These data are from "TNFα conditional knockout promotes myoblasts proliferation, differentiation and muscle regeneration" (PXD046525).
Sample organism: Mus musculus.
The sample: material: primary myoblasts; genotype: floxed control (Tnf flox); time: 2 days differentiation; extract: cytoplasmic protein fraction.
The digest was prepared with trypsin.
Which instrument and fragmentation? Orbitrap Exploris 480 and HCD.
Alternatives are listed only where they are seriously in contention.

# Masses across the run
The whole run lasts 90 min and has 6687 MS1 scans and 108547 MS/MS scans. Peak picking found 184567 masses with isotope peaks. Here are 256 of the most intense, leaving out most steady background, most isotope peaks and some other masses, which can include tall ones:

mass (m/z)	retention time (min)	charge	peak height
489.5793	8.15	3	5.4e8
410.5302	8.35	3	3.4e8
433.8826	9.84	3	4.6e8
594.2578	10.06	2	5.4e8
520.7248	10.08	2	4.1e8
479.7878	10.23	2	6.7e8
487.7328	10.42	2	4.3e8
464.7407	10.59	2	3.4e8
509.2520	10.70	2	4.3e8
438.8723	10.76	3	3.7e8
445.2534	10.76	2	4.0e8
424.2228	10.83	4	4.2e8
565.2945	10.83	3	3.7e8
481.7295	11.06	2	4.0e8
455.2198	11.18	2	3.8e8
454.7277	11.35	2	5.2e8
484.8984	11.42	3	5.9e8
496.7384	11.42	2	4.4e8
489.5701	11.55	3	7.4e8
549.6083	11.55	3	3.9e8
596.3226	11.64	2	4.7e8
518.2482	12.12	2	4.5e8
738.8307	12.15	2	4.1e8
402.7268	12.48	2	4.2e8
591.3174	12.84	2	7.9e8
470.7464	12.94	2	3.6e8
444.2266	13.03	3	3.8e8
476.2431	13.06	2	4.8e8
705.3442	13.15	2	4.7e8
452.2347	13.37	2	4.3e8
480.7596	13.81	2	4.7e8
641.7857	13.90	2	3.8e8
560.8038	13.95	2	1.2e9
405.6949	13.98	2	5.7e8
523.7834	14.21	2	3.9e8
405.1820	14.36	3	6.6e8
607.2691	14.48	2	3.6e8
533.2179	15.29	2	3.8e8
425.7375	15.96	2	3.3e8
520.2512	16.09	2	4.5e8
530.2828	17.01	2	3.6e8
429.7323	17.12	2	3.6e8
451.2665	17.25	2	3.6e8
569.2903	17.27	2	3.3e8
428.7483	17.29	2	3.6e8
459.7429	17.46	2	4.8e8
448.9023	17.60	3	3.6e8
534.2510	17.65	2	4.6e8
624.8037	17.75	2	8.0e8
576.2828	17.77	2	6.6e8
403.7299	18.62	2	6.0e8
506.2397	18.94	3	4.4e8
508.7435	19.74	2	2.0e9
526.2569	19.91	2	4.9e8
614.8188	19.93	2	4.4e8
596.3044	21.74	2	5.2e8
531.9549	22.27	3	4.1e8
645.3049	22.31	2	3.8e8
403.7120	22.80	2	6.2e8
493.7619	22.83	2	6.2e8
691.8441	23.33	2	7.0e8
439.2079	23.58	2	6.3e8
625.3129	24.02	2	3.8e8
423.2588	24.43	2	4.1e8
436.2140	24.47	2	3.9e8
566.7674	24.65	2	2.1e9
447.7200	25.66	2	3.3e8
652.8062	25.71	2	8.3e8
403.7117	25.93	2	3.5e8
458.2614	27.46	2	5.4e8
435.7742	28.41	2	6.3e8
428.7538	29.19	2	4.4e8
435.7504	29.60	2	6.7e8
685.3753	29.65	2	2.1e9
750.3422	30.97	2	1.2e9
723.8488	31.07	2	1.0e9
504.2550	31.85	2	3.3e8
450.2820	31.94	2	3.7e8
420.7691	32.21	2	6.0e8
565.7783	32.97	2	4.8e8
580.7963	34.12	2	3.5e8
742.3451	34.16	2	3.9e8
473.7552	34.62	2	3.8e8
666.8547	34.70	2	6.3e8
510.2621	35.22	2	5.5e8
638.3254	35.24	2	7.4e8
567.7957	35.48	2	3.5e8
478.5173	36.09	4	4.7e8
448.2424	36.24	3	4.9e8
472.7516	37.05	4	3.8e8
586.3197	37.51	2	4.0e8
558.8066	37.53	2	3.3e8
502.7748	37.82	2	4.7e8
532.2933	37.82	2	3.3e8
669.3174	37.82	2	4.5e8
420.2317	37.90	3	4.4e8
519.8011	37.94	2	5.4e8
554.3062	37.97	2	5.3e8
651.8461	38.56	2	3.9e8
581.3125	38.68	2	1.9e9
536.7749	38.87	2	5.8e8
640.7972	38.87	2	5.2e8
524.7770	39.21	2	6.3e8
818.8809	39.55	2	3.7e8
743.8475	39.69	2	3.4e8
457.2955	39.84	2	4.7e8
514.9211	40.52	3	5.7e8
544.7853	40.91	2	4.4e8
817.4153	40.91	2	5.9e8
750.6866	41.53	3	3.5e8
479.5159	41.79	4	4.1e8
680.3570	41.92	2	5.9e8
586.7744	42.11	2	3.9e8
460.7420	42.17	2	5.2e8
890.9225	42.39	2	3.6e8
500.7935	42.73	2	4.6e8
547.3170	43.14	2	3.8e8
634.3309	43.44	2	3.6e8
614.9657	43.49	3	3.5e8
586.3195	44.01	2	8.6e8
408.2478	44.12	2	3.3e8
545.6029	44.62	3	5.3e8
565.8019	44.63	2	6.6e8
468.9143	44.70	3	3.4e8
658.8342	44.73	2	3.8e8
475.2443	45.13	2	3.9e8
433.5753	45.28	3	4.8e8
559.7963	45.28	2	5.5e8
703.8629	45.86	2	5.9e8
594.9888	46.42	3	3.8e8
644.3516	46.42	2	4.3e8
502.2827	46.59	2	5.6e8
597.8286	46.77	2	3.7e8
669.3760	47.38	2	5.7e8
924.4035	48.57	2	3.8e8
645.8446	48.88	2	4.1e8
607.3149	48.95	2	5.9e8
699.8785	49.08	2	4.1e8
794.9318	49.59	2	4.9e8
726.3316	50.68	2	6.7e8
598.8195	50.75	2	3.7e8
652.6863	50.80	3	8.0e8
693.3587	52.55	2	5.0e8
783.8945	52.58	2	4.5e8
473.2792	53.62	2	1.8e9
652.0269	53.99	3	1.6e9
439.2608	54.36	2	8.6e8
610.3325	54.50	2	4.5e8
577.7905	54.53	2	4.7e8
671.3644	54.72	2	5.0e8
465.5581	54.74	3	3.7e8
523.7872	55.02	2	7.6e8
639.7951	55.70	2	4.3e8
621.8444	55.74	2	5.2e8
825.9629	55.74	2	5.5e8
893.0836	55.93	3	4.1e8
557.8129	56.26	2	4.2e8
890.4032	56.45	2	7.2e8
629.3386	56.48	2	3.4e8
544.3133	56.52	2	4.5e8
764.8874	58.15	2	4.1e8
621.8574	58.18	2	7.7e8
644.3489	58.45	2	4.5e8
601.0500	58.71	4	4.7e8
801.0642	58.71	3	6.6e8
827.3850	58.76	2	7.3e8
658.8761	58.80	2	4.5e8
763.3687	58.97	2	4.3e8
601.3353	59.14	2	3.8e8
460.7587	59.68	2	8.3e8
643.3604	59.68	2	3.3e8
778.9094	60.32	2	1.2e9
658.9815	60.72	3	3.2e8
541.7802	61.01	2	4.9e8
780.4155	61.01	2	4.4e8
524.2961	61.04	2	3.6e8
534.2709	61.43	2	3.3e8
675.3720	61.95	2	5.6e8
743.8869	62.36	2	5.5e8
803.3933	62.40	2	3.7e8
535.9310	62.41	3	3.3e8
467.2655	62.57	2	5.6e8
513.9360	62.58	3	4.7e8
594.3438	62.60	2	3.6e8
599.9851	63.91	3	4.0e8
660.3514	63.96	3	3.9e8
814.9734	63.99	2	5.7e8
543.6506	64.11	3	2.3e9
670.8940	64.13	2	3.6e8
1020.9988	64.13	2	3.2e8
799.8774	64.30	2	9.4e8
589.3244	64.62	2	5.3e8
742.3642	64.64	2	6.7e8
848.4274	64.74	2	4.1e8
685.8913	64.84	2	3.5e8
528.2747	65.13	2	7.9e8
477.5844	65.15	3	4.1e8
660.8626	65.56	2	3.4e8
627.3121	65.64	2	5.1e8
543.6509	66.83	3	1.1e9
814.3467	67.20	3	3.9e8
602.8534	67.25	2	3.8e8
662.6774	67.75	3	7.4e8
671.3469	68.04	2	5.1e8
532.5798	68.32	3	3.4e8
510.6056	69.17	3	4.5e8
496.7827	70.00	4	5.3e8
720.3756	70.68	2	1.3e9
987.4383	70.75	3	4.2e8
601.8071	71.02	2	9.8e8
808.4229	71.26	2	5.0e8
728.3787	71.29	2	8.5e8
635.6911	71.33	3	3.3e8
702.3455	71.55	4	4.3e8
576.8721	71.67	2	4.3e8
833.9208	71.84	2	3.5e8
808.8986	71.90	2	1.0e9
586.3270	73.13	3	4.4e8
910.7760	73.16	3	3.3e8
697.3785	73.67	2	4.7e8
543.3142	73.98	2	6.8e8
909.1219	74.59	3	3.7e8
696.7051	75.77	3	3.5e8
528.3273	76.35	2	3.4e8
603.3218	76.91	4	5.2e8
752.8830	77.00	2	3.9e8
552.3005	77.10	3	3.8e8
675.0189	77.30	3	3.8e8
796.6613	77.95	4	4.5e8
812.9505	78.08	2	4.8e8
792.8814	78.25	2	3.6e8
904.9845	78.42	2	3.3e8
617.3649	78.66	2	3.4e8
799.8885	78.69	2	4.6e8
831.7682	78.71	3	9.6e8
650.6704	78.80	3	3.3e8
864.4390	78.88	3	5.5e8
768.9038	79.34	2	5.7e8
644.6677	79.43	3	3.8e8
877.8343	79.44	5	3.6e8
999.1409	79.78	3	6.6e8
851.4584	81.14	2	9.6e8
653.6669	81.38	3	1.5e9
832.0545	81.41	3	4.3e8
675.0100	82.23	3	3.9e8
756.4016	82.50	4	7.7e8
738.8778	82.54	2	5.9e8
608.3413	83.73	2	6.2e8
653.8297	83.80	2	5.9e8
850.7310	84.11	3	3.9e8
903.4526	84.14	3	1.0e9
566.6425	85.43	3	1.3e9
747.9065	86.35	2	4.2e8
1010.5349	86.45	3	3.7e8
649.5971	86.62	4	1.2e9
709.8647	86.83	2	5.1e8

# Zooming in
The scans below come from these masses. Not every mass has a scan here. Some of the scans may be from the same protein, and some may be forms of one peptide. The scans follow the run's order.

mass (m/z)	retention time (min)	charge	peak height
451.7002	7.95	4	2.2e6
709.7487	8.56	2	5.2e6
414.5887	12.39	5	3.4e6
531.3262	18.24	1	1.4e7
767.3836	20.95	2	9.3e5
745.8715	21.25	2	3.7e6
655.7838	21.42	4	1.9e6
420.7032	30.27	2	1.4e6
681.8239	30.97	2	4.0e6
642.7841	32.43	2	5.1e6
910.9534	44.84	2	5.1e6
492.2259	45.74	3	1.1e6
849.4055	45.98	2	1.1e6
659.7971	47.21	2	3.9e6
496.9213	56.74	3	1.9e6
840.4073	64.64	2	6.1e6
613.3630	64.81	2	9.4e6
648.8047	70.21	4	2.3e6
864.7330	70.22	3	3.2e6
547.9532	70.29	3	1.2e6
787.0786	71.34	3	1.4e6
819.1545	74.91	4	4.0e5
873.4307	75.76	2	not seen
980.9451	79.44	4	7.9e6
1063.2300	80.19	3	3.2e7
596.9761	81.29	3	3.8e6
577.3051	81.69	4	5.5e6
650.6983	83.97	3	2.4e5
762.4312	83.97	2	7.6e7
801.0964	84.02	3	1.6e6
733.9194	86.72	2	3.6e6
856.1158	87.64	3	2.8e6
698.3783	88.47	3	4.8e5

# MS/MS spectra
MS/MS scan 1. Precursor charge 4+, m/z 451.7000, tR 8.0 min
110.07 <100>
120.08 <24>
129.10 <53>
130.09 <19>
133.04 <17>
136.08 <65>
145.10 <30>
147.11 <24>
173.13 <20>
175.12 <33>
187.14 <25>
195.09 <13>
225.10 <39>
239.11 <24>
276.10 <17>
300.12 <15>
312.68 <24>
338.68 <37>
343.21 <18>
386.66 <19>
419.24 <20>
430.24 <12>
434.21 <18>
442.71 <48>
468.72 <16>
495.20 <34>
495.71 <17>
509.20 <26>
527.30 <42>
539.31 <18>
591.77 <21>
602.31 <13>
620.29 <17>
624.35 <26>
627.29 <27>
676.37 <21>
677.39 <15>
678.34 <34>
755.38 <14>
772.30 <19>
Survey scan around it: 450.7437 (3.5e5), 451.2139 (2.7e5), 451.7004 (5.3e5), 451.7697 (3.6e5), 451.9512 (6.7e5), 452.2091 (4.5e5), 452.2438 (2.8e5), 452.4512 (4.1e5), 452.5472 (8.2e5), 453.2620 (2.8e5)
Marked peaks: y1 +R (175.12), y3 +PA (343.21), y4 +S (430.24), y5 +P (527.30), y6 +P (624.35), y6++ (312.68), b2 +TH (239.11), b8++ (509.20), Imm-H (110.07), Imm-C(cam) (133.04), Imm-Y (136.08)
Best hit: THPHSC(+57.02)C(+57.02)HYPPSPAR, 99%

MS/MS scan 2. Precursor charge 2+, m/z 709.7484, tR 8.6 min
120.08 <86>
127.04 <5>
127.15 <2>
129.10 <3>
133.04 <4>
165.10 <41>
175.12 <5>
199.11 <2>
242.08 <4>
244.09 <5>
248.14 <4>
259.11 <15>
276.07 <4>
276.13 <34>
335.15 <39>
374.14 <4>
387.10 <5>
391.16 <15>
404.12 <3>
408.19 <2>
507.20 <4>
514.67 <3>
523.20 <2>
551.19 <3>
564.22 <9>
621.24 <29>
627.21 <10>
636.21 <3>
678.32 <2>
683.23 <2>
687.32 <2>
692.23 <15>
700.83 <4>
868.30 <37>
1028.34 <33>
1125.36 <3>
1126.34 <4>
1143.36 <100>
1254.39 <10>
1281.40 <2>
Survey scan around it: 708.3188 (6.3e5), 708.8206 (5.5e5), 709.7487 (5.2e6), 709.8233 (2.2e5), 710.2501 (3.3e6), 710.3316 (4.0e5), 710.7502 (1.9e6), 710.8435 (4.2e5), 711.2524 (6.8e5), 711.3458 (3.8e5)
Marked peaks: y1 +R (175.12), y2 +C(+57.02) (335.15), y4 +GD (507.20), y5 +G (564.22), y6 +G (621.24), y8 +C(+57.02)S (868.30), y9 +C(+57.02) (1028.34), y9++ (514.67), y10 +D (1143.36), y11++ +Q (636.21), b2 +FQ (276.13), b3 +D (391.16), b4 +C(+57.02) (551.19), y10-H2O (1125.36), y10-NH3 (1126.34), y11-NH3 (1254.39), y11-H2O++ (627.21), b2-NH3 (259.11), b3-NH3 (374.14), a2 (248.14), a4 (523.20), int(QD) (244.09), int(DC(+57.02)) (276.07), int(QDC(+57.02)) (404.12), Imm-F (120.08), Imm-C(cam) (133.04)
Best hit: FQDC(+57.02)C(+57.02)SGGGDC(+57.02)R, 99%

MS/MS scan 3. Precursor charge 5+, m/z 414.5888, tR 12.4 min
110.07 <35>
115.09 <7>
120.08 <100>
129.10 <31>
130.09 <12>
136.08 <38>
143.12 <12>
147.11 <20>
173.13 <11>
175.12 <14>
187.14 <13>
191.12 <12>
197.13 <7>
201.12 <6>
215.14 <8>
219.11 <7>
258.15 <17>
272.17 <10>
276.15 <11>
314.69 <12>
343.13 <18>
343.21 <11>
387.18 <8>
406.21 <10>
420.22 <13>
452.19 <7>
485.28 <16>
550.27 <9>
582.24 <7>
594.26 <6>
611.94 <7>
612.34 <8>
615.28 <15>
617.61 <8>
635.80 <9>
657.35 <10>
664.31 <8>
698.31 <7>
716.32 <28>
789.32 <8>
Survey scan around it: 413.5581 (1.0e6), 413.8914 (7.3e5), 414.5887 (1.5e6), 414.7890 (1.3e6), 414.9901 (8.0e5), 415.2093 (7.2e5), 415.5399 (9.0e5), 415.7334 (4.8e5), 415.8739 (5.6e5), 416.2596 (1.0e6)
Marked peaks: y1 +K (147.11), y2 +E (276.15), y11++ (635.80), y17+++ (617.61), b2 +FA (219.11), y1-H2O (129.10), y1-NH3 (130.09), y2-H2O (258.15), a2 (191.12), Imm-H (110.07), Imm-F (120.08)
Best hit: FAAGHDAEGSQSHVHFDEK, 60%

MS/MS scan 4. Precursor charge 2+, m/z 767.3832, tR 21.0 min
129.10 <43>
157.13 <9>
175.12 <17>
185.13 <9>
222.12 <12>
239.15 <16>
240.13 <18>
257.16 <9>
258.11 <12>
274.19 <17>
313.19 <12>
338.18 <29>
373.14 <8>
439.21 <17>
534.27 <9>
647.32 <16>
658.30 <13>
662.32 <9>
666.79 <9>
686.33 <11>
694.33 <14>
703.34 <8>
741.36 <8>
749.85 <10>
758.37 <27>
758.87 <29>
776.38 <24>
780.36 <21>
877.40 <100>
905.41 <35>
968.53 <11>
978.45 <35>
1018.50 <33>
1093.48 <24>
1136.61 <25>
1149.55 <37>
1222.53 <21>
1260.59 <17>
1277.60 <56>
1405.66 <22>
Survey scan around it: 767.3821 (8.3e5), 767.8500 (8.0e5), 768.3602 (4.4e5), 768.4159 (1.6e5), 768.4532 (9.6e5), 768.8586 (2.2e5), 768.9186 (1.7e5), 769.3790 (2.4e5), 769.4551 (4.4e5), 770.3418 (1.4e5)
Marked peaks: y1 +R (175.12), y2 +V (274.19), y4 +ME (534.27), y6 +NQ (776.38), y7 +E (905.41), y8 +L (1018.50), y9 +M (1149.55), y10 +Q (1277.60), y11 +Q (1405.66), y11++ (703.34), b2 +KQ (257.16), b10 (1260.59), y11-H2O++ (694.33), b2-H2O (239.15), b2-NH3 (240.13), b6-NH3 (741.36), prec-NH3++ (758.87)
Best hit: KQQMLENQMEVR, 99%

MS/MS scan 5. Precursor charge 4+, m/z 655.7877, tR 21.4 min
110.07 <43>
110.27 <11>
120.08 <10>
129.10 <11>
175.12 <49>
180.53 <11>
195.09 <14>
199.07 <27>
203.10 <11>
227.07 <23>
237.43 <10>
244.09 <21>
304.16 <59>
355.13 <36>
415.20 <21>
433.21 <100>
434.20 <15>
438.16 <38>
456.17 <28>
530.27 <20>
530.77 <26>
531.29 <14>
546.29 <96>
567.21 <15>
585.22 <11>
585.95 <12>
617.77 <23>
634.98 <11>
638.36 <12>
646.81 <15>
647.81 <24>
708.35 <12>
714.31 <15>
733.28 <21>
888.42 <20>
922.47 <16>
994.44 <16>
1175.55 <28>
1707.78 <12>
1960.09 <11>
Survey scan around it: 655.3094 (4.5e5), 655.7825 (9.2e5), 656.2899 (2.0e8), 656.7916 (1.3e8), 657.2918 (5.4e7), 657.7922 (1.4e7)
Marked peaks: -
Best hit: unidentified

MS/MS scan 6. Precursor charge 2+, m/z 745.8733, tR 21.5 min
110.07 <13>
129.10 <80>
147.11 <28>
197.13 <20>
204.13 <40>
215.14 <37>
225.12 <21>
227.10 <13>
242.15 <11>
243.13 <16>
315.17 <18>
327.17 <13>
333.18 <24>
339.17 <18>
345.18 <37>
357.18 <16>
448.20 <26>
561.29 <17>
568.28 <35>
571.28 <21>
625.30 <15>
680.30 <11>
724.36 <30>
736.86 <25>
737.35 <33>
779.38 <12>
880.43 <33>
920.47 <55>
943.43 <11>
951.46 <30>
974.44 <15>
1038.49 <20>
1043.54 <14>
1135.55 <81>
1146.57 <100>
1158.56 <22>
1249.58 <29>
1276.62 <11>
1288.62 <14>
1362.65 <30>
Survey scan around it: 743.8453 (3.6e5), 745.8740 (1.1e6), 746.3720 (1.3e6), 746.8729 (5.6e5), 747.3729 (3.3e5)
Marked peaks: y1 +K (147.11), y2 +G (204.13), y3 +E (333.18), y4 +D (448.20), y5 +I (561.29), y6 +Y (724.36), y8 +PV (920.47), y10 +PE (1146.57), y12 +SE (1362.65), b3 +KSE (345.18), b5 +PE (571.28), b9 (1043.54), b10 +D (1158.56), y1-H2O (129.10), y3-H2O (315.17), b3-H2O (327.17), prec-H2O++ (736.86), prec-NH3++ (737.35), int(PV) (197.13), int(EP) (227.10)
Best hit: KSEPEPVYIDEGK, 99%

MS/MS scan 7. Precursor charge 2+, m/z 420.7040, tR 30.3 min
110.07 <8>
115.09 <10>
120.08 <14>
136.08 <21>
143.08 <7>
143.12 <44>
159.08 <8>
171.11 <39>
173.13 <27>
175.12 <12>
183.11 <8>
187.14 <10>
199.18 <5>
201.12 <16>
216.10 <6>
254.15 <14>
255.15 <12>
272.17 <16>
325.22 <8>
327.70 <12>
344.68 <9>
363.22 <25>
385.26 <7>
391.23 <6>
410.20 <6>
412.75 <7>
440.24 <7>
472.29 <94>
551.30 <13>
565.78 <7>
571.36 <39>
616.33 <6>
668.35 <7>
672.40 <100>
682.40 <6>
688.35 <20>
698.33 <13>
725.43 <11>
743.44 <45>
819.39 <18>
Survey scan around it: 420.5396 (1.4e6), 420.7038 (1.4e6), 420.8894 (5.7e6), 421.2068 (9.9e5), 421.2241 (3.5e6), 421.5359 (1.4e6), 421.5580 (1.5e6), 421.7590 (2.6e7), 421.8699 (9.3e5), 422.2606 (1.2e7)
Marked peaks: -
Best hit: none found

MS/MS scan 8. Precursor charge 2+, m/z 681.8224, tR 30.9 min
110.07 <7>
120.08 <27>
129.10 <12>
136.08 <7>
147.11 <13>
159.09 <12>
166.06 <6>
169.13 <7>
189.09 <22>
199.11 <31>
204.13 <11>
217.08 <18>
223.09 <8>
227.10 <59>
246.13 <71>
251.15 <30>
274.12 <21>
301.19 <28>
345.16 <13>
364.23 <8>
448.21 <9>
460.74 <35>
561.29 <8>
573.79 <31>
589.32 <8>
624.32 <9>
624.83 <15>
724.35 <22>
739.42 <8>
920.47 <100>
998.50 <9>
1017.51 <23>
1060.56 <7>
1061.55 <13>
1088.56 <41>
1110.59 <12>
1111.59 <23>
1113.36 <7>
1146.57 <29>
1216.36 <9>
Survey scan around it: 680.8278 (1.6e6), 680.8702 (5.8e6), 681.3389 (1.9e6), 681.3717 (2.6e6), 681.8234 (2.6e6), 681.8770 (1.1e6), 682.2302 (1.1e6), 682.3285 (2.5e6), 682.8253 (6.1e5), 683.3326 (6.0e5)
Compared with scan 6, the neutral mass is about 128.10 Da lighter. Recurring here: scan 6's y1, y2, y4, y5, y6, y8 and y10. Moved by the same mass: that scan's b3 to 217.08 (b2 here).
Marked peaks: y1 +K (147.11), y2 +G (204.13), y4 +DE (448.21), y5 +I (561.29), y6 +Y (724.35), y8 +PV (920.47), y8++ (460.74), y10 +PE (1146.57), y10++ (573.79), b2 +SE (217.08), y1-H2O (129.10), a2 (189.09), Imm-Y (136.08)
Best hit: SEPEPVYIDEGK, 90%

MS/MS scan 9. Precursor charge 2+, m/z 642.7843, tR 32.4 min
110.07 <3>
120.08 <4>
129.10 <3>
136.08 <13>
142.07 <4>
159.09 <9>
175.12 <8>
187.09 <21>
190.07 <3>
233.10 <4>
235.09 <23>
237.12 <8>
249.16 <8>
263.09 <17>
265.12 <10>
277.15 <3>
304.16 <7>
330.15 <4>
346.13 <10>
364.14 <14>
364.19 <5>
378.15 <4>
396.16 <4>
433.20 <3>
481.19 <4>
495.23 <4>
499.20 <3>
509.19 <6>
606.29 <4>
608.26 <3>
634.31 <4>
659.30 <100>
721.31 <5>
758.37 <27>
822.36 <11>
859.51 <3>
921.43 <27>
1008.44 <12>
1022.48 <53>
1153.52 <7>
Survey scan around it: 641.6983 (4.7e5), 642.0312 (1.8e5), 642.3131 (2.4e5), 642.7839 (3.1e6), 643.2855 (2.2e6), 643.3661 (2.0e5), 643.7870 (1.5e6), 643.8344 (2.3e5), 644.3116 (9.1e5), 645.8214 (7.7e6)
Marked peaks: y1 +R (175.12), y2 +E (304.16), y3 +E (433.20), y5 +PE (659.30), y5++ (330.15), y6 +V (758.37), y7 +Y (921.43), y8 +T (1022.48), y9 +M (1153.52), b2 +MM (263.09), b3 +T (364.14), b3-H2O (346.13), b4-H2O (509.19), b5-H2O (608.26), a2 (235.09), int(MT) (233.10), int(TY-CO) (237.12), int(TY) (265.12), int(TYV) (364.19), int(MTY-H2O) (378.15), int(MTY) (396.16), int(MTYV) (495.23), Imm-Y (136.08)
Best hit: MMTYVPEEER, 99%

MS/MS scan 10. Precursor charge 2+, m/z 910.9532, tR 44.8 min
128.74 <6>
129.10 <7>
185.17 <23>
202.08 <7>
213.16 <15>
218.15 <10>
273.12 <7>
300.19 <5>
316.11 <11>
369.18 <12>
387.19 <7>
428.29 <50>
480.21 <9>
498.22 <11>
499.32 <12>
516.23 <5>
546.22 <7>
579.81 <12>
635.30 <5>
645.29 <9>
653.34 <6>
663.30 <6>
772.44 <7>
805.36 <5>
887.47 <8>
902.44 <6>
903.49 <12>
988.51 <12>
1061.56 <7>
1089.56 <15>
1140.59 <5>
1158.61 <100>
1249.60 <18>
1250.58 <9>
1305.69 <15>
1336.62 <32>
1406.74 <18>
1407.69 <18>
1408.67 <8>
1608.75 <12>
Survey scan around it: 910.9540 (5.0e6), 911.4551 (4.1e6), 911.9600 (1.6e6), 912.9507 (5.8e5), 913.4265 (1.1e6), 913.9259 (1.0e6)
Marked peaks: y2 +AK (218.15), y10 (903.49), y12 +SA (1061.56), y13 +P (1158.61), y13++ (579.81), y14 +F (1305.69), y14++ (653.34), y15 +T (1406.74), b3 +EEG (316.11), b5 +VT (516.23), b6 +F (663.30), y1-H2O (129.10), y13-H2O (1140.59), b5-H2O (498.22), b6-H2O (645.29), a6 (635.30), prec-NH3++ (902.44), int(GSQ) (273.12), int(EGVT) (387.19)
Best hit: EEGVTFPSAGSQTVAAAAK, 90%

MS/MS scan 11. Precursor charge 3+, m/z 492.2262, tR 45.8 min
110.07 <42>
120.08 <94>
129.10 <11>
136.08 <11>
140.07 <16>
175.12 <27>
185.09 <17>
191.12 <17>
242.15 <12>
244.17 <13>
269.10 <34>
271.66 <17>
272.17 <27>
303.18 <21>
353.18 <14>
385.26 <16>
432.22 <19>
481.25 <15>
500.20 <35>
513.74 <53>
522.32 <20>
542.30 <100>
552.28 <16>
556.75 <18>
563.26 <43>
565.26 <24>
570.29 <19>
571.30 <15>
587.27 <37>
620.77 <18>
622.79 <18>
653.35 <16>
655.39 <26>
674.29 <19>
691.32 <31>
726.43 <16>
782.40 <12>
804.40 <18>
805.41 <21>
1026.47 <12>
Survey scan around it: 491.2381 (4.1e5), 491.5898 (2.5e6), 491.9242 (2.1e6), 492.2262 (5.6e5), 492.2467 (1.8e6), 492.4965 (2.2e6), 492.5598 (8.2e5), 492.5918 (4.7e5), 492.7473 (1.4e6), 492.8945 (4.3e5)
Marked peaks: y1 +R (175.12), y2 +P (272.17), y3 +L (385.26), y4 +H (522.32), y5 +M (653.35), y6 +E (782.40), y8 +DE (1026.47), y8++ (513.74), y9++ +F (587.27), y10++ +A (622.79), Imm-H (110.07), Imm-F (120.08)
Best hit: ETAFDEEMHLPR, 99%
Further peaks fit a co-eluting peptide: ELQQAVLQMEQR, charge 3, m/z 491.59; its peaks: y2 (303.18), y3 (432.22), y4 (563.26), b5 (570.29), y5 (691.32), y6 (804.40)

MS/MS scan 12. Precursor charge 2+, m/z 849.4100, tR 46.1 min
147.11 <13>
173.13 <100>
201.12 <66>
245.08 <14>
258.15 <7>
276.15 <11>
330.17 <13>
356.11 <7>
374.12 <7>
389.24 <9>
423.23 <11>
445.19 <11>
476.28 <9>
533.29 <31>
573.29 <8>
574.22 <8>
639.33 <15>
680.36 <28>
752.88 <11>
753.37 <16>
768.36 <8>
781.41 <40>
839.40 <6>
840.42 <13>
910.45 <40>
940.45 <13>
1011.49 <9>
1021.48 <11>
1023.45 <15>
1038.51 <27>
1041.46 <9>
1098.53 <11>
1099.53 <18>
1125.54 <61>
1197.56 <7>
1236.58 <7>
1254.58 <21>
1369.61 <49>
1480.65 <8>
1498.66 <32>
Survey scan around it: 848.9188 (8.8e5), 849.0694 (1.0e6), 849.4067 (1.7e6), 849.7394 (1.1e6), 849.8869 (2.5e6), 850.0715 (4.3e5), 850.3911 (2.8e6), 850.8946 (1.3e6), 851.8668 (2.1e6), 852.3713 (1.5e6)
Marked peaks: y1 +K (147.11), y2 +E (276.15), y5 +PEA (573.29), y10 (1098.53), b10 (1125.54), y2-H2O (258.15), y3-NH3 (330.17), prec-H2O++ (840.42)
Best hit: Q(+0.98)LEVEPEGLEPEAEK, 15%; alternatively NNKSNMVETLEQYK, 15%

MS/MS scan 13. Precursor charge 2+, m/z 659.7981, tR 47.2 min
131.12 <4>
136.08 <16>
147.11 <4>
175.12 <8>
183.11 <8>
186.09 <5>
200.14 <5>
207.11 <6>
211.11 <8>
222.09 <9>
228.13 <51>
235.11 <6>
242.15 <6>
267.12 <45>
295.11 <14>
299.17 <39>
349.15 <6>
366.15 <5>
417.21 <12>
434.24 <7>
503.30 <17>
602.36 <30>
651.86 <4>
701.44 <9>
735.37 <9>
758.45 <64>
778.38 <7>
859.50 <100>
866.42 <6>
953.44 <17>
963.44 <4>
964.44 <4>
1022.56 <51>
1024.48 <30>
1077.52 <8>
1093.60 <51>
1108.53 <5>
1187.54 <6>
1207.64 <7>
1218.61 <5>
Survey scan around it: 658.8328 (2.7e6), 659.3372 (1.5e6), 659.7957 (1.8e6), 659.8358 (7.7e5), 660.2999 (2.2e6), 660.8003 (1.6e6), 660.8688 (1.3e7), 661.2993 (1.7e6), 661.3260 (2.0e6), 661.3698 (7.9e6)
Marked peaks: y1 +K (147.11), y6 (735.37), y7 +M (866.42), y8 +S (953.44), y9 +A (1024.48), y10 +Y (1187.54), b2 +MY (295.11), b3 +A (366.15), a2 (267.12), Imm-Y (136.08)
Best hit: MYASMSDC(+57.02)LIK, 99%

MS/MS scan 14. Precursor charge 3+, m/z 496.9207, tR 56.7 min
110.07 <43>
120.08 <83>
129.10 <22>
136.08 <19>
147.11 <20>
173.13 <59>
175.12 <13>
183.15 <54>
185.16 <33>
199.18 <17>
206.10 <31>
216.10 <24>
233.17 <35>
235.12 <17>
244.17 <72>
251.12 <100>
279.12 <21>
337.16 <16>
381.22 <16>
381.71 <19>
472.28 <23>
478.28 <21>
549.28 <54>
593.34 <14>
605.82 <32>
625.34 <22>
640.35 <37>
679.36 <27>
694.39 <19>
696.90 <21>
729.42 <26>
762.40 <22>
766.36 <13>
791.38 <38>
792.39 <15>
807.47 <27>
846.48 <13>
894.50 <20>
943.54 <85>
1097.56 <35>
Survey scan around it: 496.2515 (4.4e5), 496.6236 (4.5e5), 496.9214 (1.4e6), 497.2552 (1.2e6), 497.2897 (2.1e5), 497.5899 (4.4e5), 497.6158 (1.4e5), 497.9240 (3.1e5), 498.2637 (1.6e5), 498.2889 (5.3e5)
Marked peaks: y1 +K (147.11), y2 +P (244.17), y3 +H (381.22), y4 +P (478.28), y5 +F (625.34), y6 +H (762.40), y6++ (381.71), y9 +STF (1097.56), y9++ (549.28), y10++ +I (605.82), y11++ +F (679.36), b2 +MF (279.12), y1-H2O (129.10), a2 (251.12), int(PH) (235.12), Imm-H (110.07), Imm-F (120.08)
Best hit: MFISTFHFPHPK, 99%

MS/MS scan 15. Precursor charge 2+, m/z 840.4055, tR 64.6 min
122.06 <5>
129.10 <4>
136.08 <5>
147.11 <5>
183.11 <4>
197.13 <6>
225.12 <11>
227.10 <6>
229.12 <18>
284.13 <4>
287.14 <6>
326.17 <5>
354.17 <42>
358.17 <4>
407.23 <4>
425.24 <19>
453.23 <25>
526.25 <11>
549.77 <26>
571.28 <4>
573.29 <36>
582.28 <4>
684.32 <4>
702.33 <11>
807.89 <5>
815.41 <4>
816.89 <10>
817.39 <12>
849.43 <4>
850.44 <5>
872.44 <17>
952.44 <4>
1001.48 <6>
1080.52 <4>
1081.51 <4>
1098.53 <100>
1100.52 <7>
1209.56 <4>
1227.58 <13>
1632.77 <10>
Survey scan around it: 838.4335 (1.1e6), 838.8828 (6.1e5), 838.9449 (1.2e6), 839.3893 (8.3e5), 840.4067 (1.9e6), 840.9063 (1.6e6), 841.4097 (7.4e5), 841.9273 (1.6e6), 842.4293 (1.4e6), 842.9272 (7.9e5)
Marked peaks: y1 +K (147.11), y5 (573.29), y6 +E (702.33), y7 +L (815.41), y8 +G (872.44), y9 +E (1001.48), y10 +P (1098.53), y10++ (549.77), y11 +E (1227.58), b2 +(-17.03)-QL (225.12), b3 +E (354.17), b4 +V (453.23), b5 +E (582.28), y1-H2O (129.10), y6-H2O (684.32), y10-H2O (1080.52), y10-NH3 (1081.51), y11-H2O (1209.56), a2 (197.13), a3 (326.17), a4 (425.24), int(EP) (227.10), int(EV) (229.12), int(PEG) (284.13), int(PEGLE) (526.25)
Best hit: (-17.03)-QLEVEPEGLEPEAEK, 99%

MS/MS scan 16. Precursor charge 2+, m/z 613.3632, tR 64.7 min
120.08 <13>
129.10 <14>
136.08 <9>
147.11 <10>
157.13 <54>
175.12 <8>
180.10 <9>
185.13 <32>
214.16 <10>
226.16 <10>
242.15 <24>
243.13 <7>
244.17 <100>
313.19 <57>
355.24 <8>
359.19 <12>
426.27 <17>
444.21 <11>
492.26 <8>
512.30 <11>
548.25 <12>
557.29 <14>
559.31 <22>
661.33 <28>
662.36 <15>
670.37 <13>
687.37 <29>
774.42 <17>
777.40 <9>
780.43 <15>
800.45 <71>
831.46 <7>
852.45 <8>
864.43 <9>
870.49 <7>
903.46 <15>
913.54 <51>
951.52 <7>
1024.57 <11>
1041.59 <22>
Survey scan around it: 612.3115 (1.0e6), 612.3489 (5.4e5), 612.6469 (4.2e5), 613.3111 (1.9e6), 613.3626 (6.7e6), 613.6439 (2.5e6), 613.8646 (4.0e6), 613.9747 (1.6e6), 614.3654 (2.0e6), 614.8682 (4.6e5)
Marked peaks: y1 +K (147.11), y2 +P (244.17), y3 +D (359.19), y5 +SI (559.31), y6 +Q (687.37), y7 +L (800.45), y8 +I (913.54), y9 +Q (1041.59), b2 +AL (185.13), b3 +Q (313.19), b4 +I (426.27), y1-H2O (129.10), y2-H2O (226.16), y9-NH3 (1024.57), y9-H2O++ (512.30), a2 (157.13), int(LQ-CO) (214.16), int(LQ) (242.15), int(LQI) (355.24), int(QSID) (444.21)
Best hit: ALQILQSIDPK, 99%
Further peaks fit a co-eluting peptide: RFDEILEASDGIM(+15.99)VAR, charge 3, m/z 613.31; its peaks: y1 (175.12), y4 (492.26), b4 (548.25), b5 (661.33), b6 (774.42), y7 (777.40), y8 (864.43), b7 (903.46)

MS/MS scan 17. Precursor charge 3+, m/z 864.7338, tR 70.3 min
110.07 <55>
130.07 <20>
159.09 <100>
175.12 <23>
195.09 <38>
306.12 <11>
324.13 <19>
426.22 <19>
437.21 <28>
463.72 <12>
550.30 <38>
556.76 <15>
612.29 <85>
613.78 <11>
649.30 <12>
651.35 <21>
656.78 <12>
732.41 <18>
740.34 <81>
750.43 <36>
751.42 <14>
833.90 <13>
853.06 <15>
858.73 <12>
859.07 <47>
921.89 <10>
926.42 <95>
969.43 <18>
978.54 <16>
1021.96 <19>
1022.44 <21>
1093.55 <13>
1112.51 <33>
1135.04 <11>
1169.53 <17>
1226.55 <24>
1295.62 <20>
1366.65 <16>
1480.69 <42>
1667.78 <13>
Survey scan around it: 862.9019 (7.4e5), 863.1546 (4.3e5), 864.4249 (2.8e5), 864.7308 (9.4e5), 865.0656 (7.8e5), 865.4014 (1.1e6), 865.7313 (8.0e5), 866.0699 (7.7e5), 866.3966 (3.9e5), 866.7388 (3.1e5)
Marked peaks: y1 +R (175.12), y3 +NH (426.22), y5 +GE (612.29), y6 +Q (740.34), y7 +W (926.42), y7++ (463.72), y8 +W (1112.51), y8++ (556.76), y9 +N (1226.55), y9++ (613.78), y10++ +A (649.30), y15++ (921.89), y17++ +TV (1021.96), y19++ +LI (1135.04), b2 +HG (195.09), b3 +E (324.13), b4 +L (437.21), b5 +I (550.30), b6 +T (651.35), b10 (1093.55), b12 +SD (1295.62), b13 +A (1366.65), b14 +N (1480.69), b3-H2O (306.12), b7-H2O (732.41), prec-H2O+++ (858.73), prec-NH3+++ (859.07), Imm-H (110.07), Imm-W (159.09)
Best hit: HGELITVLDDSDANWWQGENHR, 99%

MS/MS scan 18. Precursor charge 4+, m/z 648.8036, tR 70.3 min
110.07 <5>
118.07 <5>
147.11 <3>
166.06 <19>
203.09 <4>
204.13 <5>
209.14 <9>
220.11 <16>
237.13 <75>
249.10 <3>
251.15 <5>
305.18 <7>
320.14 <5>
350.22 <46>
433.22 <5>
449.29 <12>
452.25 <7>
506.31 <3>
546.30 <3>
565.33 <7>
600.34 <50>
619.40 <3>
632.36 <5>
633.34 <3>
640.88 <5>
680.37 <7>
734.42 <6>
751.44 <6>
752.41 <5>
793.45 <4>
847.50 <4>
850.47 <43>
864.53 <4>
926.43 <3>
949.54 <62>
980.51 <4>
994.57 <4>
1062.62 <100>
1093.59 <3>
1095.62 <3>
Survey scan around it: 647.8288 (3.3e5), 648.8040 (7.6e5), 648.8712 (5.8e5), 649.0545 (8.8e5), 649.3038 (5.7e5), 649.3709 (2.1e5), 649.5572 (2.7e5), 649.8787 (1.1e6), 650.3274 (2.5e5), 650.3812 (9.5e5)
Marked peaks: y7 (926.43), b6-H2O (633.34), Imm-H (110.07)
Best hit: HGELITVLDDSDANWWQGENHR, 60%

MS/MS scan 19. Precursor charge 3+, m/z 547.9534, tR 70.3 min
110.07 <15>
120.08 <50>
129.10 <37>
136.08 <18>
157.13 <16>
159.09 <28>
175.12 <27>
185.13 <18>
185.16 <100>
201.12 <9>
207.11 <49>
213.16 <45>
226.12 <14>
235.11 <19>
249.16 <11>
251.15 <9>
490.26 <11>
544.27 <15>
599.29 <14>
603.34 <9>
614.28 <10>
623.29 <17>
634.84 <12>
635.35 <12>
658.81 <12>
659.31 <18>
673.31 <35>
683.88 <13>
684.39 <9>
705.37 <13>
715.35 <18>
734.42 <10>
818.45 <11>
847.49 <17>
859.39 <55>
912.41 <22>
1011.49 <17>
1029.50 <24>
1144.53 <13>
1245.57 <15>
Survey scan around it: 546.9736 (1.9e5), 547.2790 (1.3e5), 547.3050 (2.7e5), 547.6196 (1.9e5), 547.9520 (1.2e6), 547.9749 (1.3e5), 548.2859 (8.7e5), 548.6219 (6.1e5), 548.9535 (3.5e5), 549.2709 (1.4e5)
Marked peaks: y1 +R (175.12), y4 +TMH (544.27), y5 +E (673.31), y6 +W (859.39), y8 +GL (1029.50), y9 +D (1144.53), y10 +T (1245.57), y10++ (623.29), y11++ +A (658.81), y12++ +L (715.35), b2 +LV (213.16), y8-H2O (1011.49), y10-H2O++ (614.28), a2 (185.16), int(LA-CO) (157.13), int(LA) (185.13), Imm-H (110.07), Imm-W (159.09), y11++ M+1 (659.31)
Best hit: LVLATDGLWETMHR, 99%

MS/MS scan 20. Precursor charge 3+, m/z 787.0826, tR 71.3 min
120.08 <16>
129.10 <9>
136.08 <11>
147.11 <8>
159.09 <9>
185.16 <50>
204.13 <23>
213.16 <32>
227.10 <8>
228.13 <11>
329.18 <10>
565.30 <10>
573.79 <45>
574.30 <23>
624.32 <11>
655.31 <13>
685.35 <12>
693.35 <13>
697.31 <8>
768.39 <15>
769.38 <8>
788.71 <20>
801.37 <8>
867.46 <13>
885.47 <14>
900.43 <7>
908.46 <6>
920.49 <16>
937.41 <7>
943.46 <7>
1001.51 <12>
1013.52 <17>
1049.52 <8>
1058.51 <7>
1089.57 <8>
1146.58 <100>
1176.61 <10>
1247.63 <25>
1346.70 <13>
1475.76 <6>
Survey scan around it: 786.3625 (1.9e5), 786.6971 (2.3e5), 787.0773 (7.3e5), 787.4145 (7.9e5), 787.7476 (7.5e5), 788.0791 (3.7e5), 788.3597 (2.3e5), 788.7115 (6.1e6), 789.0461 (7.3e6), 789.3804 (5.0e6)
Marked peaks: y1 +K (147.11), y2 +G (204.13), y5 +DFV (565.30), y6 +Q (693.35), y8 +NL (920.49), y9 +E (1049.52), y10 +P (1146.58), y10++ (573.79), y11 +T (1247.63), y11++ (624.32), y12 +V (1346.70), b2 +IV (213.16), b7 (685.35), b9 +TV (885.47), b10 +Q (1013.52), y1-H2O (129.10), b8-H2O (768.39), b8-NH3 (769.38), b9-H2O (867.46), a2 (185.16), int(PE) (227.10), int(VQ) (228.13), int(QTV) (329.18), int(PENLQD) (697.31), Imm-F (120.08)
Best hit: IVSGEAQTVQVTPENLQDFVGK, 90%

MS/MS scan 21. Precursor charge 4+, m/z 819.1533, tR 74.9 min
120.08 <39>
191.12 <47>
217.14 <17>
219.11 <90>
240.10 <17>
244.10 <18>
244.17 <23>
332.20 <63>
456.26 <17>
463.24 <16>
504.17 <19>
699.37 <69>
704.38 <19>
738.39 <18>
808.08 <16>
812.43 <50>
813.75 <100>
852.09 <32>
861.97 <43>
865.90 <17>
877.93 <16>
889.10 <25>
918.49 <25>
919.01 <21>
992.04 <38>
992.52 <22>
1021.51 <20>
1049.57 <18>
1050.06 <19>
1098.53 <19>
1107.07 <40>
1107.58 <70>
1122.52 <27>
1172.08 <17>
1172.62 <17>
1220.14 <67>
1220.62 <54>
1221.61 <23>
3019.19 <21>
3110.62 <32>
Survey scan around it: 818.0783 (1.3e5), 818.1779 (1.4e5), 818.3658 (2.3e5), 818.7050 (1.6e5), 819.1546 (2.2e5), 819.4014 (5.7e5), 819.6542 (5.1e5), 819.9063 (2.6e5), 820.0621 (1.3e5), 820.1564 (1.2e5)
Marked peaks: y2 +PK (244.17), y7 (699.37), y15++ (812.43), y16++ +V (861.97), y17++ +L (918.49), y18++ +F (992.04), y19++ +D (1049.57), y20++ +N(+0.98) (1107.07), y20+++ (738.39), y22++ +PE (1220.14), y22+++ (813.75), y23+++ +D (852.09), b2 +AF (219.11), b3 +L (332.20), b4 +M (463.24), a2 (191.12), int(QD) (244.10), int(MEQD) (504.17), Imm-F (120.08), y20++ M+1 (1107.58)
Best hit: AFLMEQDPEN(+0.98)DFLVTSHIHLHVPEGATPK, 75%

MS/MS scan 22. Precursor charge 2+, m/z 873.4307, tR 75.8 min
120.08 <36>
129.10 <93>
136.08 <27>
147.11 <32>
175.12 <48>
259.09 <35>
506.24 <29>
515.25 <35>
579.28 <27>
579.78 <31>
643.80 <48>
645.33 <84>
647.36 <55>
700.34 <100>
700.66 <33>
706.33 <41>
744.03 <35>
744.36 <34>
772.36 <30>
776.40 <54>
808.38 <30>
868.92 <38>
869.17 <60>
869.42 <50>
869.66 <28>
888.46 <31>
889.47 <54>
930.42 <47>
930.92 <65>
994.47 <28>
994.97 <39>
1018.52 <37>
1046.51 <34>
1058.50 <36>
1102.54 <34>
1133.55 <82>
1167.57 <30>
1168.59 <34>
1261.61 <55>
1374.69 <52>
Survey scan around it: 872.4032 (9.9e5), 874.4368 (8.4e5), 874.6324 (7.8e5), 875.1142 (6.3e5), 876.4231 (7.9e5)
Marked peaks: -
Best hit: not identified

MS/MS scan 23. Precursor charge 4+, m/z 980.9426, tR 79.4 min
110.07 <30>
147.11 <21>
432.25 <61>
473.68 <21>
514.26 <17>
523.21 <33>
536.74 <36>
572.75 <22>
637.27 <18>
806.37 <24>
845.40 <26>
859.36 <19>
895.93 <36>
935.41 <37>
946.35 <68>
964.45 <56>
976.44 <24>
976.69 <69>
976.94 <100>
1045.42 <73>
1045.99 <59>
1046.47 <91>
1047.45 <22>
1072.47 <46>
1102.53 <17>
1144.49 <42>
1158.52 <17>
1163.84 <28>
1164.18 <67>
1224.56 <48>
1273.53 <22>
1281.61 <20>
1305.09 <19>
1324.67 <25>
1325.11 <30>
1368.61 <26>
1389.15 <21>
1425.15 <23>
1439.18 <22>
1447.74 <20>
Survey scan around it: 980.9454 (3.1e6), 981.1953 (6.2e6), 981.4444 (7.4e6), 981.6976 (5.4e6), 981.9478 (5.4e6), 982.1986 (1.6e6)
Marked peaks: y1 +K (147.11), y4 +LGD (432.25), y7 +MQD (806.37), y8 +E (935.41), y9 +H (1072.47), y9++ (536.74), y15++ (845.40), y16++ +T (895.93), y17++ +H (964.45), y18++ +Y (1045.99), y19++ +I (1102.53), y21++ +DE (1224.56), y24++ +ESL (1389.15), b8 (946.35), b8++ (473.68), b9 +V (1045.42), b9++ (523.21), b10 +V (1144.49), b10++ (572.75), b11 +E (1273.53), b11++ (637.27), b15++ (859.36), b24++ (1368.61), b25++ +I (1425.15), b30+++ (1163.84), prec-H2O++++ (976.44), prec-NH3++++ (976.69), Imm-H (110.07), prec-NH3++++ M+1 (976.94), b30+++ M+1 (1164.18)
Best hit: RDDNNESDVVESLDEIYHTGTFAQIHEMQDLGDK, 90%

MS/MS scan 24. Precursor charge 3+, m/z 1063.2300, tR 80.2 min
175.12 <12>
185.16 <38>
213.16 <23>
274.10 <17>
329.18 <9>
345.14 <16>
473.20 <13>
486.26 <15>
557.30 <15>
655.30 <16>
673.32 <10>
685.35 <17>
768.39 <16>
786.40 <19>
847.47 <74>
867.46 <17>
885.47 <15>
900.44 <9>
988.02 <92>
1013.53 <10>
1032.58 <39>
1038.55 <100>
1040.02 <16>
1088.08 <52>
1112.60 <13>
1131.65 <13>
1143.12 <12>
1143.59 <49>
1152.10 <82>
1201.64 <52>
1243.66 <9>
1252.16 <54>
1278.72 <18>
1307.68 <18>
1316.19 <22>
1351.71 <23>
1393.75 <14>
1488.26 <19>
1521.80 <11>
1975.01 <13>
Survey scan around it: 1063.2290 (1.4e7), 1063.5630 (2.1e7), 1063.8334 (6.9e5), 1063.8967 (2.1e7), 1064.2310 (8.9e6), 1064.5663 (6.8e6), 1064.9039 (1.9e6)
Against scan 20, this peptide measures about 828.44 Da heavier. Shared peaks include scan 20's b2, b7, b9 and b10. Moved by the same mass, divided by the ion's charge: scan 20's y2 to 1032.58 (y9 here), y5 to 1393.75 (y12 here), y6 to 1521.80 (y13 here), y10 to 1975.01 (y17 here), y10++ to 988.02 (y17++ here).
Marked peaks: y1 +R (175.12), y7 (847.47), y9 +GK (1032.58), y10 +V (1131.65), y11 +F (1278.72), y12 +D (1393.75), y13 +Q (1521.80), y17 (1975.01), y17++ (988.02), y18++ +T (1038.55), y19++ +V (1088.08), y20++ +Q (1152.10), y21++ +V (1201.64), y22++ +T (1252.16), y23++ +Q (1316.19), y24++ +A (1351.71), y27++ +SGE (1488.26), b2 +IV (213.16), b5 +SGE (486.26), b7 +AQ (685.35), b8 +T (786.40), b9 +V (885.47), b10 +Q (1013.53), b11 +V (1112.60), y20-NH3++ (1143.59), y22-NH3++ (1243.66), y23-NH3++ (1307.68), b8-H2O (768.39), b9-H2O (867.46), a2 (185.16), int(SGE) (274.10), int(QTV) (329.18), int(SGEA) (345.14)
Best hit: IVSGEAQTVQVTPENLQDFVGKPVFTVER, 99%

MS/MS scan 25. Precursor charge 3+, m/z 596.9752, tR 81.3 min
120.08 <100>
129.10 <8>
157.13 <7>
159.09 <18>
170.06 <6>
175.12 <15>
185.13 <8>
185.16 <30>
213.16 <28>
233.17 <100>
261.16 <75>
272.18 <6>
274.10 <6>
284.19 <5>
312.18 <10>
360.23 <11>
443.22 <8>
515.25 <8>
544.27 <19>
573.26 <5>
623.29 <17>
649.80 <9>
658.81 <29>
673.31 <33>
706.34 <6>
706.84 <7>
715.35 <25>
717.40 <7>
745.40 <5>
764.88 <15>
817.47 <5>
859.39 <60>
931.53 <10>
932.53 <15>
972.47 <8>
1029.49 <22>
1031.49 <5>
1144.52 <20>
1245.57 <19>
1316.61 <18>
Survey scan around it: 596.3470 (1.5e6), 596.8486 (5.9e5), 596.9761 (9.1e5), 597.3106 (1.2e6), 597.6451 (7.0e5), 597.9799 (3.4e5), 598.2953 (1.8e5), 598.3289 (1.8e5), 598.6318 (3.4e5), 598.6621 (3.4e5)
Compared with scan 19, the neutral mass is about 147.07 Da heavier. Recurring here: that scan's y5, y6, y8, y9, y10, y10++, y11++ and y12++. Shifted by that mass: scan 19's b2 to 360.23 (b3 here).
Marked peaks: y1 +R (175.12), y2 +H (312.18), y3 +M (443.22), y4 +T (544.27), y5 +E (673.31), y6 +W (859.39), y7 +L (972.47), y8 +G (1029.49), y8++ (515.25), y9 +D (1144.52), y10 +T (1245.57), y10++ (623.29), y11 +A (1316.61), y11++ (658.81), y12++ +L (715.35), y13++ +V (764.88), b2 +FL (261.16), b3 +V (360.23), y11-H2O++ (649.80), y12-H2O++ (706.34), a2 (233.17), int(LV-CO) (185.16), int(LV) (213.16), int(TDG) (274.10), int(VLA) (284.19), Imm-F (120.08), Imm-W (159.09), y12-H2O++ M+1 (706.84)
Best hit: FLVLATDGLWETMHR, 99%

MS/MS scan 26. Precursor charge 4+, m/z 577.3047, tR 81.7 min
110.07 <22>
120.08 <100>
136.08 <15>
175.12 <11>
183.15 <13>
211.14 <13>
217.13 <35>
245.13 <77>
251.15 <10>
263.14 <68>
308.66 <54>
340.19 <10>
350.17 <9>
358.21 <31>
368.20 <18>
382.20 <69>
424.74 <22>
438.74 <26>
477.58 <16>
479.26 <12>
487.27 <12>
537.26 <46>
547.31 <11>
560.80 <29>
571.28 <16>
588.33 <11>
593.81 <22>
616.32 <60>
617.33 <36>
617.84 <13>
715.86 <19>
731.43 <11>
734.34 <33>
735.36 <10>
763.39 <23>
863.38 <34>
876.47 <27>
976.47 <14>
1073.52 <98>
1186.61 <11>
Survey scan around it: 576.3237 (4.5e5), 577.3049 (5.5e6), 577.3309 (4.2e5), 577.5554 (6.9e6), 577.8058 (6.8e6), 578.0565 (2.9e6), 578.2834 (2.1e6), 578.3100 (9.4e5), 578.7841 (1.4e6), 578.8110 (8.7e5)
Marked peaks: y1 +R (175.12), y4 +C(+57.02)HV (571.28), y5 +Y (734.34), y6 +E (863.38), y7 +L (976.47), y8 +P (1073.52), y8++ (537.26), y9 +L (1186.61), y9++ (593.81), y11++ +PF (715.86), y11+++ (477.58), b2 +HL (251.15), b4 +ID (479.26), b5 +H (616.32), b5++ (308.66), b6 +F (763.39), b6++ (382.20), b7 +I (876.47), b7++ (438.74), b8++ +P (487.27), b9++ +F (560.80), int(IP-CO) (183.15), int(IP) (211.14), int(PF-CO) (217.13), int(PF) (245.13), int(FIP) (358.21), Imm-H (110.07), Imm-F (120.08), Imm-Y (136.08)
Best hit: HLIDHFIPFLPLEYC(+57.02)HVR, 99%

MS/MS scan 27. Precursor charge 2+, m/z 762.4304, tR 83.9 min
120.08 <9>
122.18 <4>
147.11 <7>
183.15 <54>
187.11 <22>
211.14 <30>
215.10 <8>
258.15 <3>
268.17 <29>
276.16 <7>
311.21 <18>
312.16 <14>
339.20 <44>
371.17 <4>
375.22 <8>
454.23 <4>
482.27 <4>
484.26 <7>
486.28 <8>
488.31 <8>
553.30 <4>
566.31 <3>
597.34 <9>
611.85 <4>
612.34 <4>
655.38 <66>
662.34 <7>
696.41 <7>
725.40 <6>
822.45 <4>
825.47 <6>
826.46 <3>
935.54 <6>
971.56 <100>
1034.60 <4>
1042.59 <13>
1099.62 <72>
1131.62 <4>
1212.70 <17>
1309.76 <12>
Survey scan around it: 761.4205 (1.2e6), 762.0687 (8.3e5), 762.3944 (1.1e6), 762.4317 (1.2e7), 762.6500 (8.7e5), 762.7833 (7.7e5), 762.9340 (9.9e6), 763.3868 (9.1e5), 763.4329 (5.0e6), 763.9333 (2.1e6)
Marked peaks: y1 +K (147.11), y2 +E (276.16), y3 +V (375.22), y4 +I (488.31), y8 (971.56), y8++ (486.28), y9 +A (1042.59), y10 +G (1099.62), y11 +L (1212.70), y12 +P (1309.76), y12++ (655.38), b2 +DV (215.10), b3 +P (312.16), b5 +LG (482.27), b6 +A (553.30), y2-H2O (258.15), b11-H2O (1131.62), a2 (187.11), int(PL-CO) (183.15), int(PL) (211.14), int(PLG) (268.17), int(PLGA) (339.20), int(PLC(+57.02)) (371.17), int(PLC(+57.02)I) (484.26), int(PLC(+57.02)II) (597.34), int(PLC(+57.02)IIV) (696.41)
Best hit: DVPLGAPLC(+57.02)IIVEK, 99%

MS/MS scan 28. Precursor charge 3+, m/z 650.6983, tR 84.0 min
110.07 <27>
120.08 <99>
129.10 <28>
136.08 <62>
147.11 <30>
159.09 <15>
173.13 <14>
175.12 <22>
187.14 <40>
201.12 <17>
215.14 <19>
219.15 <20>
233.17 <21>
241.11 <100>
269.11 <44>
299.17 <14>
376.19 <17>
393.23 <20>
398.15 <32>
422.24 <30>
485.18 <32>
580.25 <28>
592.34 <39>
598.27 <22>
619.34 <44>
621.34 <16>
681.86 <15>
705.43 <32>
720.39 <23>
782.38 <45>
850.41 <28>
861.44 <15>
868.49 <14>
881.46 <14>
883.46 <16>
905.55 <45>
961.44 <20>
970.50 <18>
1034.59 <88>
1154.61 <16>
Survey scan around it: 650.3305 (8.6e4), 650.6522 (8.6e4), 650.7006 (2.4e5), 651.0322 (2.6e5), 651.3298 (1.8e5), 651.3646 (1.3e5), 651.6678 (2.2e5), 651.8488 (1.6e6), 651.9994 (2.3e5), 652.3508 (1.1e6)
Marked peaks: y1 +K (147.11), y5 (619.34), y6 +T (720.39), y7 +Y (883.46), y8 +S (970.50), y10 +AL (1154.61), y12++ +HA (681.86), b2 +LT (215.14), y1-H2O (129.10), a2 (187.14), int(VEF) (376.19), int(LHAA) (393.23), Imm-H (110.07), Imm-F (120.08), Imm-Y (136.08)
Best hit: LTFLLHAALSYTPVEFK, 99%

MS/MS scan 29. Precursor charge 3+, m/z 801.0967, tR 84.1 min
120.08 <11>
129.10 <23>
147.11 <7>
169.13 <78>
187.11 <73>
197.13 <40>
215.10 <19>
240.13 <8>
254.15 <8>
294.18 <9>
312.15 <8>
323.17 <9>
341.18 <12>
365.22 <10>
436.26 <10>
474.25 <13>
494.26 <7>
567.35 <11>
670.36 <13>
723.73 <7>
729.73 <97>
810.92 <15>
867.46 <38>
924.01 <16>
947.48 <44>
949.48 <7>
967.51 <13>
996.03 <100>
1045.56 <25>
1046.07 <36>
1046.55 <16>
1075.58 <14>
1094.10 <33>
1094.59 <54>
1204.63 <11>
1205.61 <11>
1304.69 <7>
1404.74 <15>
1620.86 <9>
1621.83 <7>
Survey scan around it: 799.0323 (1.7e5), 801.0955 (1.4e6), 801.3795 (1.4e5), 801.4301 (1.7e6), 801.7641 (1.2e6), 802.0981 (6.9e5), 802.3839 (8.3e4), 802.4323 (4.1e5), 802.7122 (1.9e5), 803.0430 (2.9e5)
Marked peaks: y1 +K (147.11), y2 +F (294.18), y3 +A (365.22), y4 +E (494.26), y8 (947.48), y8++ (474.25), y9 +K (1075.58), y10 +E (1204.63), y12 +TV (1404.74), y14++ +CI (810.92), y15++ +I (867.46), y16++ +I (924.01), y17++ +S (967.51), y18++ +G (996.03), y19++ +V (1045.56), y20++ +P (1094.10), y20+++ (729.73), b2 +DV (215.10), b3 +P (312.15), y1-H2O (129.10), a2 (187.11), int(VP-CO) (169.13), int(VP) (197.13), int(PVG) (254.15), int(PVGS) (341.18), int(PVGSII) (567.35), Imm-F (120.08), y19++ M+1 (1046.07)
Best hit: DVPVGSIICITVEKPQDIEAFK, 99%

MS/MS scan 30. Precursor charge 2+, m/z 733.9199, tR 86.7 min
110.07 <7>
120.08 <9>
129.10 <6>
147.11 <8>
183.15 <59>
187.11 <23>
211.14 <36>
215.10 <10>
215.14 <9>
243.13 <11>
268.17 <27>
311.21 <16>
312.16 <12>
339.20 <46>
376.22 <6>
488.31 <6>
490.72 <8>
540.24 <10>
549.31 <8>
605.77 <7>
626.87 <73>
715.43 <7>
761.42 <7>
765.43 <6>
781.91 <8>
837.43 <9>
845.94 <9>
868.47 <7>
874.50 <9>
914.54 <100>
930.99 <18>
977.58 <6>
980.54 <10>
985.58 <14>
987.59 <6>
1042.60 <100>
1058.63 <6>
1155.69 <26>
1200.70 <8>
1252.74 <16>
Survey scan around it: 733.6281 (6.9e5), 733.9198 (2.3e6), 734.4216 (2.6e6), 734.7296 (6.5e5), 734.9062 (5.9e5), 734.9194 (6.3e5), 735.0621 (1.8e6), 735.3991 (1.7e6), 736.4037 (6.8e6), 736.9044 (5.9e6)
Relative to scan 27, the neutral mass is about 57.02 Da lighter. The peaks in common include scan 27's b2, b3, y1 and y4. Shifted by that mass: that scan's y8 to 914.54, y9 to 985.58, y10 to 1042.60, y11 to 1155.69, y12 to 1252.74.
Marked peaks: y1 +K (147.11), y4 +IVE (488.31), y8 (914.54), y9 +A (985.58), y10 +G (1042.60), y11 +L (1155.69), y12 +P (1252.74), y12++ (626.87), b2 +DV (215.10), b3 +P (312.16), y1-H2O (129.10), a2 (187.11), int(PL-CO) (183.15), int(PL) (211.14), int(PLG) (268.17), int(PLGA) (339.20)
Best hit: DVPLGAPLCIIVEK, 99%

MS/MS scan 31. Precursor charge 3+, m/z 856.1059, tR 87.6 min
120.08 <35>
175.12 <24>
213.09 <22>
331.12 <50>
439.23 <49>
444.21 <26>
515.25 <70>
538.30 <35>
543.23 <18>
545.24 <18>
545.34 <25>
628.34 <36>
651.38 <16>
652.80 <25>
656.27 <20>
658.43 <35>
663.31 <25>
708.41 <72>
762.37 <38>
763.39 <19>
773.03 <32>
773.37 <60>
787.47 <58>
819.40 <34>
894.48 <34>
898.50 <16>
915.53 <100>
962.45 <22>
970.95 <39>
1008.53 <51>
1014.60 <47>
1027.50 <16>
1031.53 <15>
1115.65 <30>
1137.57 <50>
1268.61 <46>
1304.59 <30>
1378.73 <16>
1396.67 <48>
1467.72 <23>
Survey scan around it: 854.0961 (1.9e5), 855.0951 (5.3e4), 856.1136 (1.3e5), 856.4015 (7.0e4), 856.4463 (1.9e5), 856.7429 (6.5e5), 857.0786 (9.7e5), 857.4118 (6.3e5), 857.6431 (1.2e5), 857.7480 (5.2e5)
Marked peaks: y1 +R (175.12), y5 (545.34), y6 +L (658.43), y7 +E (787.47), y8 +Q (915.53), y9 +V (1014.60), y10 +T (1115.65), b5 (663.31), b6 +V (762.37), b7 +G (819.40), b11 (1304.59), b11++ (652.80), y8-NH3 (898.50), Imm-F (120.08)
Best hit: VYREDVGPC(+57.02)LDFTVQELSALVR, 99%
Further peaks fit a co-eluting peptide: SDQIALPDFNAGAMENWGLVTYR, charge 3, m/z 856.74; its peaks: b3 (331.12), y3 (439.23), b4 (444.21), b5 (515.25), y4 (538.30), b6 (628.34), y5 (651.38), y6 (708.41), y7 (894.48), y8 (1008.53), y9 (1137.57), y10 (1268.61), y12 (1396.67)

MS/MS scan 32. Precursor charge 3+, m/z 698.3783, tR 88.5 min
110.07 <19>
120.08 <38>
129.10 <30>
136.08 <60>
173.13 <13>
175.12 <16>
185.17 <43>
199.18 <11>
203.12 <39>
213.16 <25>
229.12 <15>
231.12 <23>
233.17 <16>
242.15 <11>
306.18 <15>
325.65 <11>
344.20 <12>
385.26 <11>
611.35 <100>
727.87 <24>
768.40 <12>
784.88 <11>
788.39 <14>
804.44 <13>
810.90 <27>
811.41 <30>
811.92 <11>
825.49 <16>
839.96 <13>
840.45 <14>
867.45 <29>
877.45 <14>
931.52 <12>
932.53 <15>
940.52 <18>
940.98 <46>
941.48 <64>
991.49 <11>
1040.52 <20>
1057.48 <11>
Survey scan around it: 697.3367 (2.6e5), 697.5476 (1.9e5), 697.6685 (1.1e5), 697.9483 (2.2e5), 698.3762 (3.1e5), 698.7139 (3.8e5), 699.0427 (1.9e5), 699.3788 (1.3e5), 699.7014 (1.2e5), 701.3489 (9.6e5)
Marked peaks: -
Best hit: unassigned

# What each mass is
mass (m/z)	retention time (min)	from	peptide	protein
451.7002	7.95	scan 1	THPHSC(+57.02)C(+57.02)HYPPSPAR	Ecm1
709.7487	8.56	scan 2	FQDC(+57.02)C(+57.02)SGGGDC(+57.02)R	Tor3a
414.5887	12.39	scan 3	FAAGHDAEGSQSHVHFDEK (uncertain)	Adissp, if the peptide is right
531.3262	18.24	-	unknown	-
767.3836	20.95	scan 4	KQQMLENQMEVR	Sptbn1
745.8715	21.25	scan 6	KSEPEPVYIDEGK	Stam2
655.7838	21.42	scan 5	unknown	-
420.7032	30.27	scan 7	unknown	-
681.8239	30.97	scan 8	SEPEPVYIDEGK	Stam2
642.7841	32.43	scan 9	MMTYVPEEER	Tor3a
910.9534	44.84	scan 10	EEGVTFPSAGSQTVAAAAK	Stam2
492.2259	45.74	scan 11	ETAFDEEMHLPR	Gprc5b
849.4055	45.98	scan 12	Q(+0.98)LEVEPEGLEPEAEK (only a guess)	Lonp1, if the peptide is right
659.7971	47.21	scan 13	MYASMSDC(+57.02)LIK	Slc25a22
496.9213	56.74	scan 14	MFISTFHFPHPK	Tor3a
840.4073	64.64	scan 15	(-17.03)-QLEVEPEGLEPEAEK	Lonp1
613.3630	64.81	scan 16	ALQILQSIDPK	Stam2
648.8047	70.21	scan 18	HGELITVLDDSDANWWQGENHR (uncertain)	Stam2, if the peptide is right
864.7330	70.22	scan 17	HGELITVLDDSDANWWQGENHR	Stam2
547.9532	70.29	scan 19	LVLATDGLWETMHR	Pdp1
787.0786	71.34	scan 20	IVSGEAQTVQVTPENLQDFVGK	Lonp1
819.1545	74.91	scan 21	AFLMEQDPEN(+0.98)DFLVTSHIHLHVPEGATPK (uncertain)	Lonp1, if the peptide is right
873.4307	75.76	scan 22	unknown	-
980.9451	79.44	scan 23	RDDNNESDVVESLDEIYHTGTFAQIHEMQDLGDK	Lonp1
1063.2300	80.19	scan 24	IVSGEAQTVQVTPENLQDFVGKPVFTVER	Lonp1
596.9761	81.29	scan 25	FLVLATDGLWETMHR	Pdp1
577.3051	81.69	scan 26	HLIDHFIPFLPLEYC(+57.02)HVR	Tor3a
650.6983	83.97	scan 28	LTFLLHAALSYTPVEFK	Protein Njmu-R1 (Q9CYI0)
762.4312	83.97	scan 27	DVPLGAPLC(+57.02)IIVEK	Dlat
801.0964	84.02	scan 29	DVPVGSIICITVEKPQDIEAFK	Dlat
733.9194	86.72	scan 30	DVPLGAPLCIIVEK	Dlat
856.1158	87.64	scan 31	VYREDVGPC(+57.02)LDFTVQELSALVR	Rab3il1
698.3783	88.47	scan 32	unknown	-

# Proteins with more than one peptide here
- Scans 2, 9, 14 and 26: 4 peptides of Torsin-3A (Tor3a, Q9ER38). These scans cover residues 95-106, 184-195, 315-332 and 357-366 of its 385 residues.
- Scans 6, 8, 10, 16 and 17: 5 peptides of Signal transducing adapter molecule 2 (Stam2, O88811). These scans cover residues 138-156, 225-246, 284-296 and 300-310 of its 523 residues. Scan 18 may belong here too.
- Scans 15, 20, 23 and 24: 4 peptides of Lon protease homolog, mitochondrial (Lonp1, Q8CGK3). These scans cover residues 158-191, 207-221 and 716-744 of its 949 residues. Scans 12 and 21 may belong here too.
- Scans 19 and 25: 2 peptides of [Pyruvate dehydrogenase [acetyl-transferring]]-phosphatase 1, mitochondrial (Pdp1, Q3UV70). These scans cover residues 412-426 of its 538 residues.
- Scans 27, 29 and 30: 2 peptides of Dihydrolipoyllysine-residue acetyltransferase component of pyruvate dehydrogenase complex, mitochondrial (Dlat, Q8BMF4). These scans cover residues 155-176 and 282-295 of its 642 residues.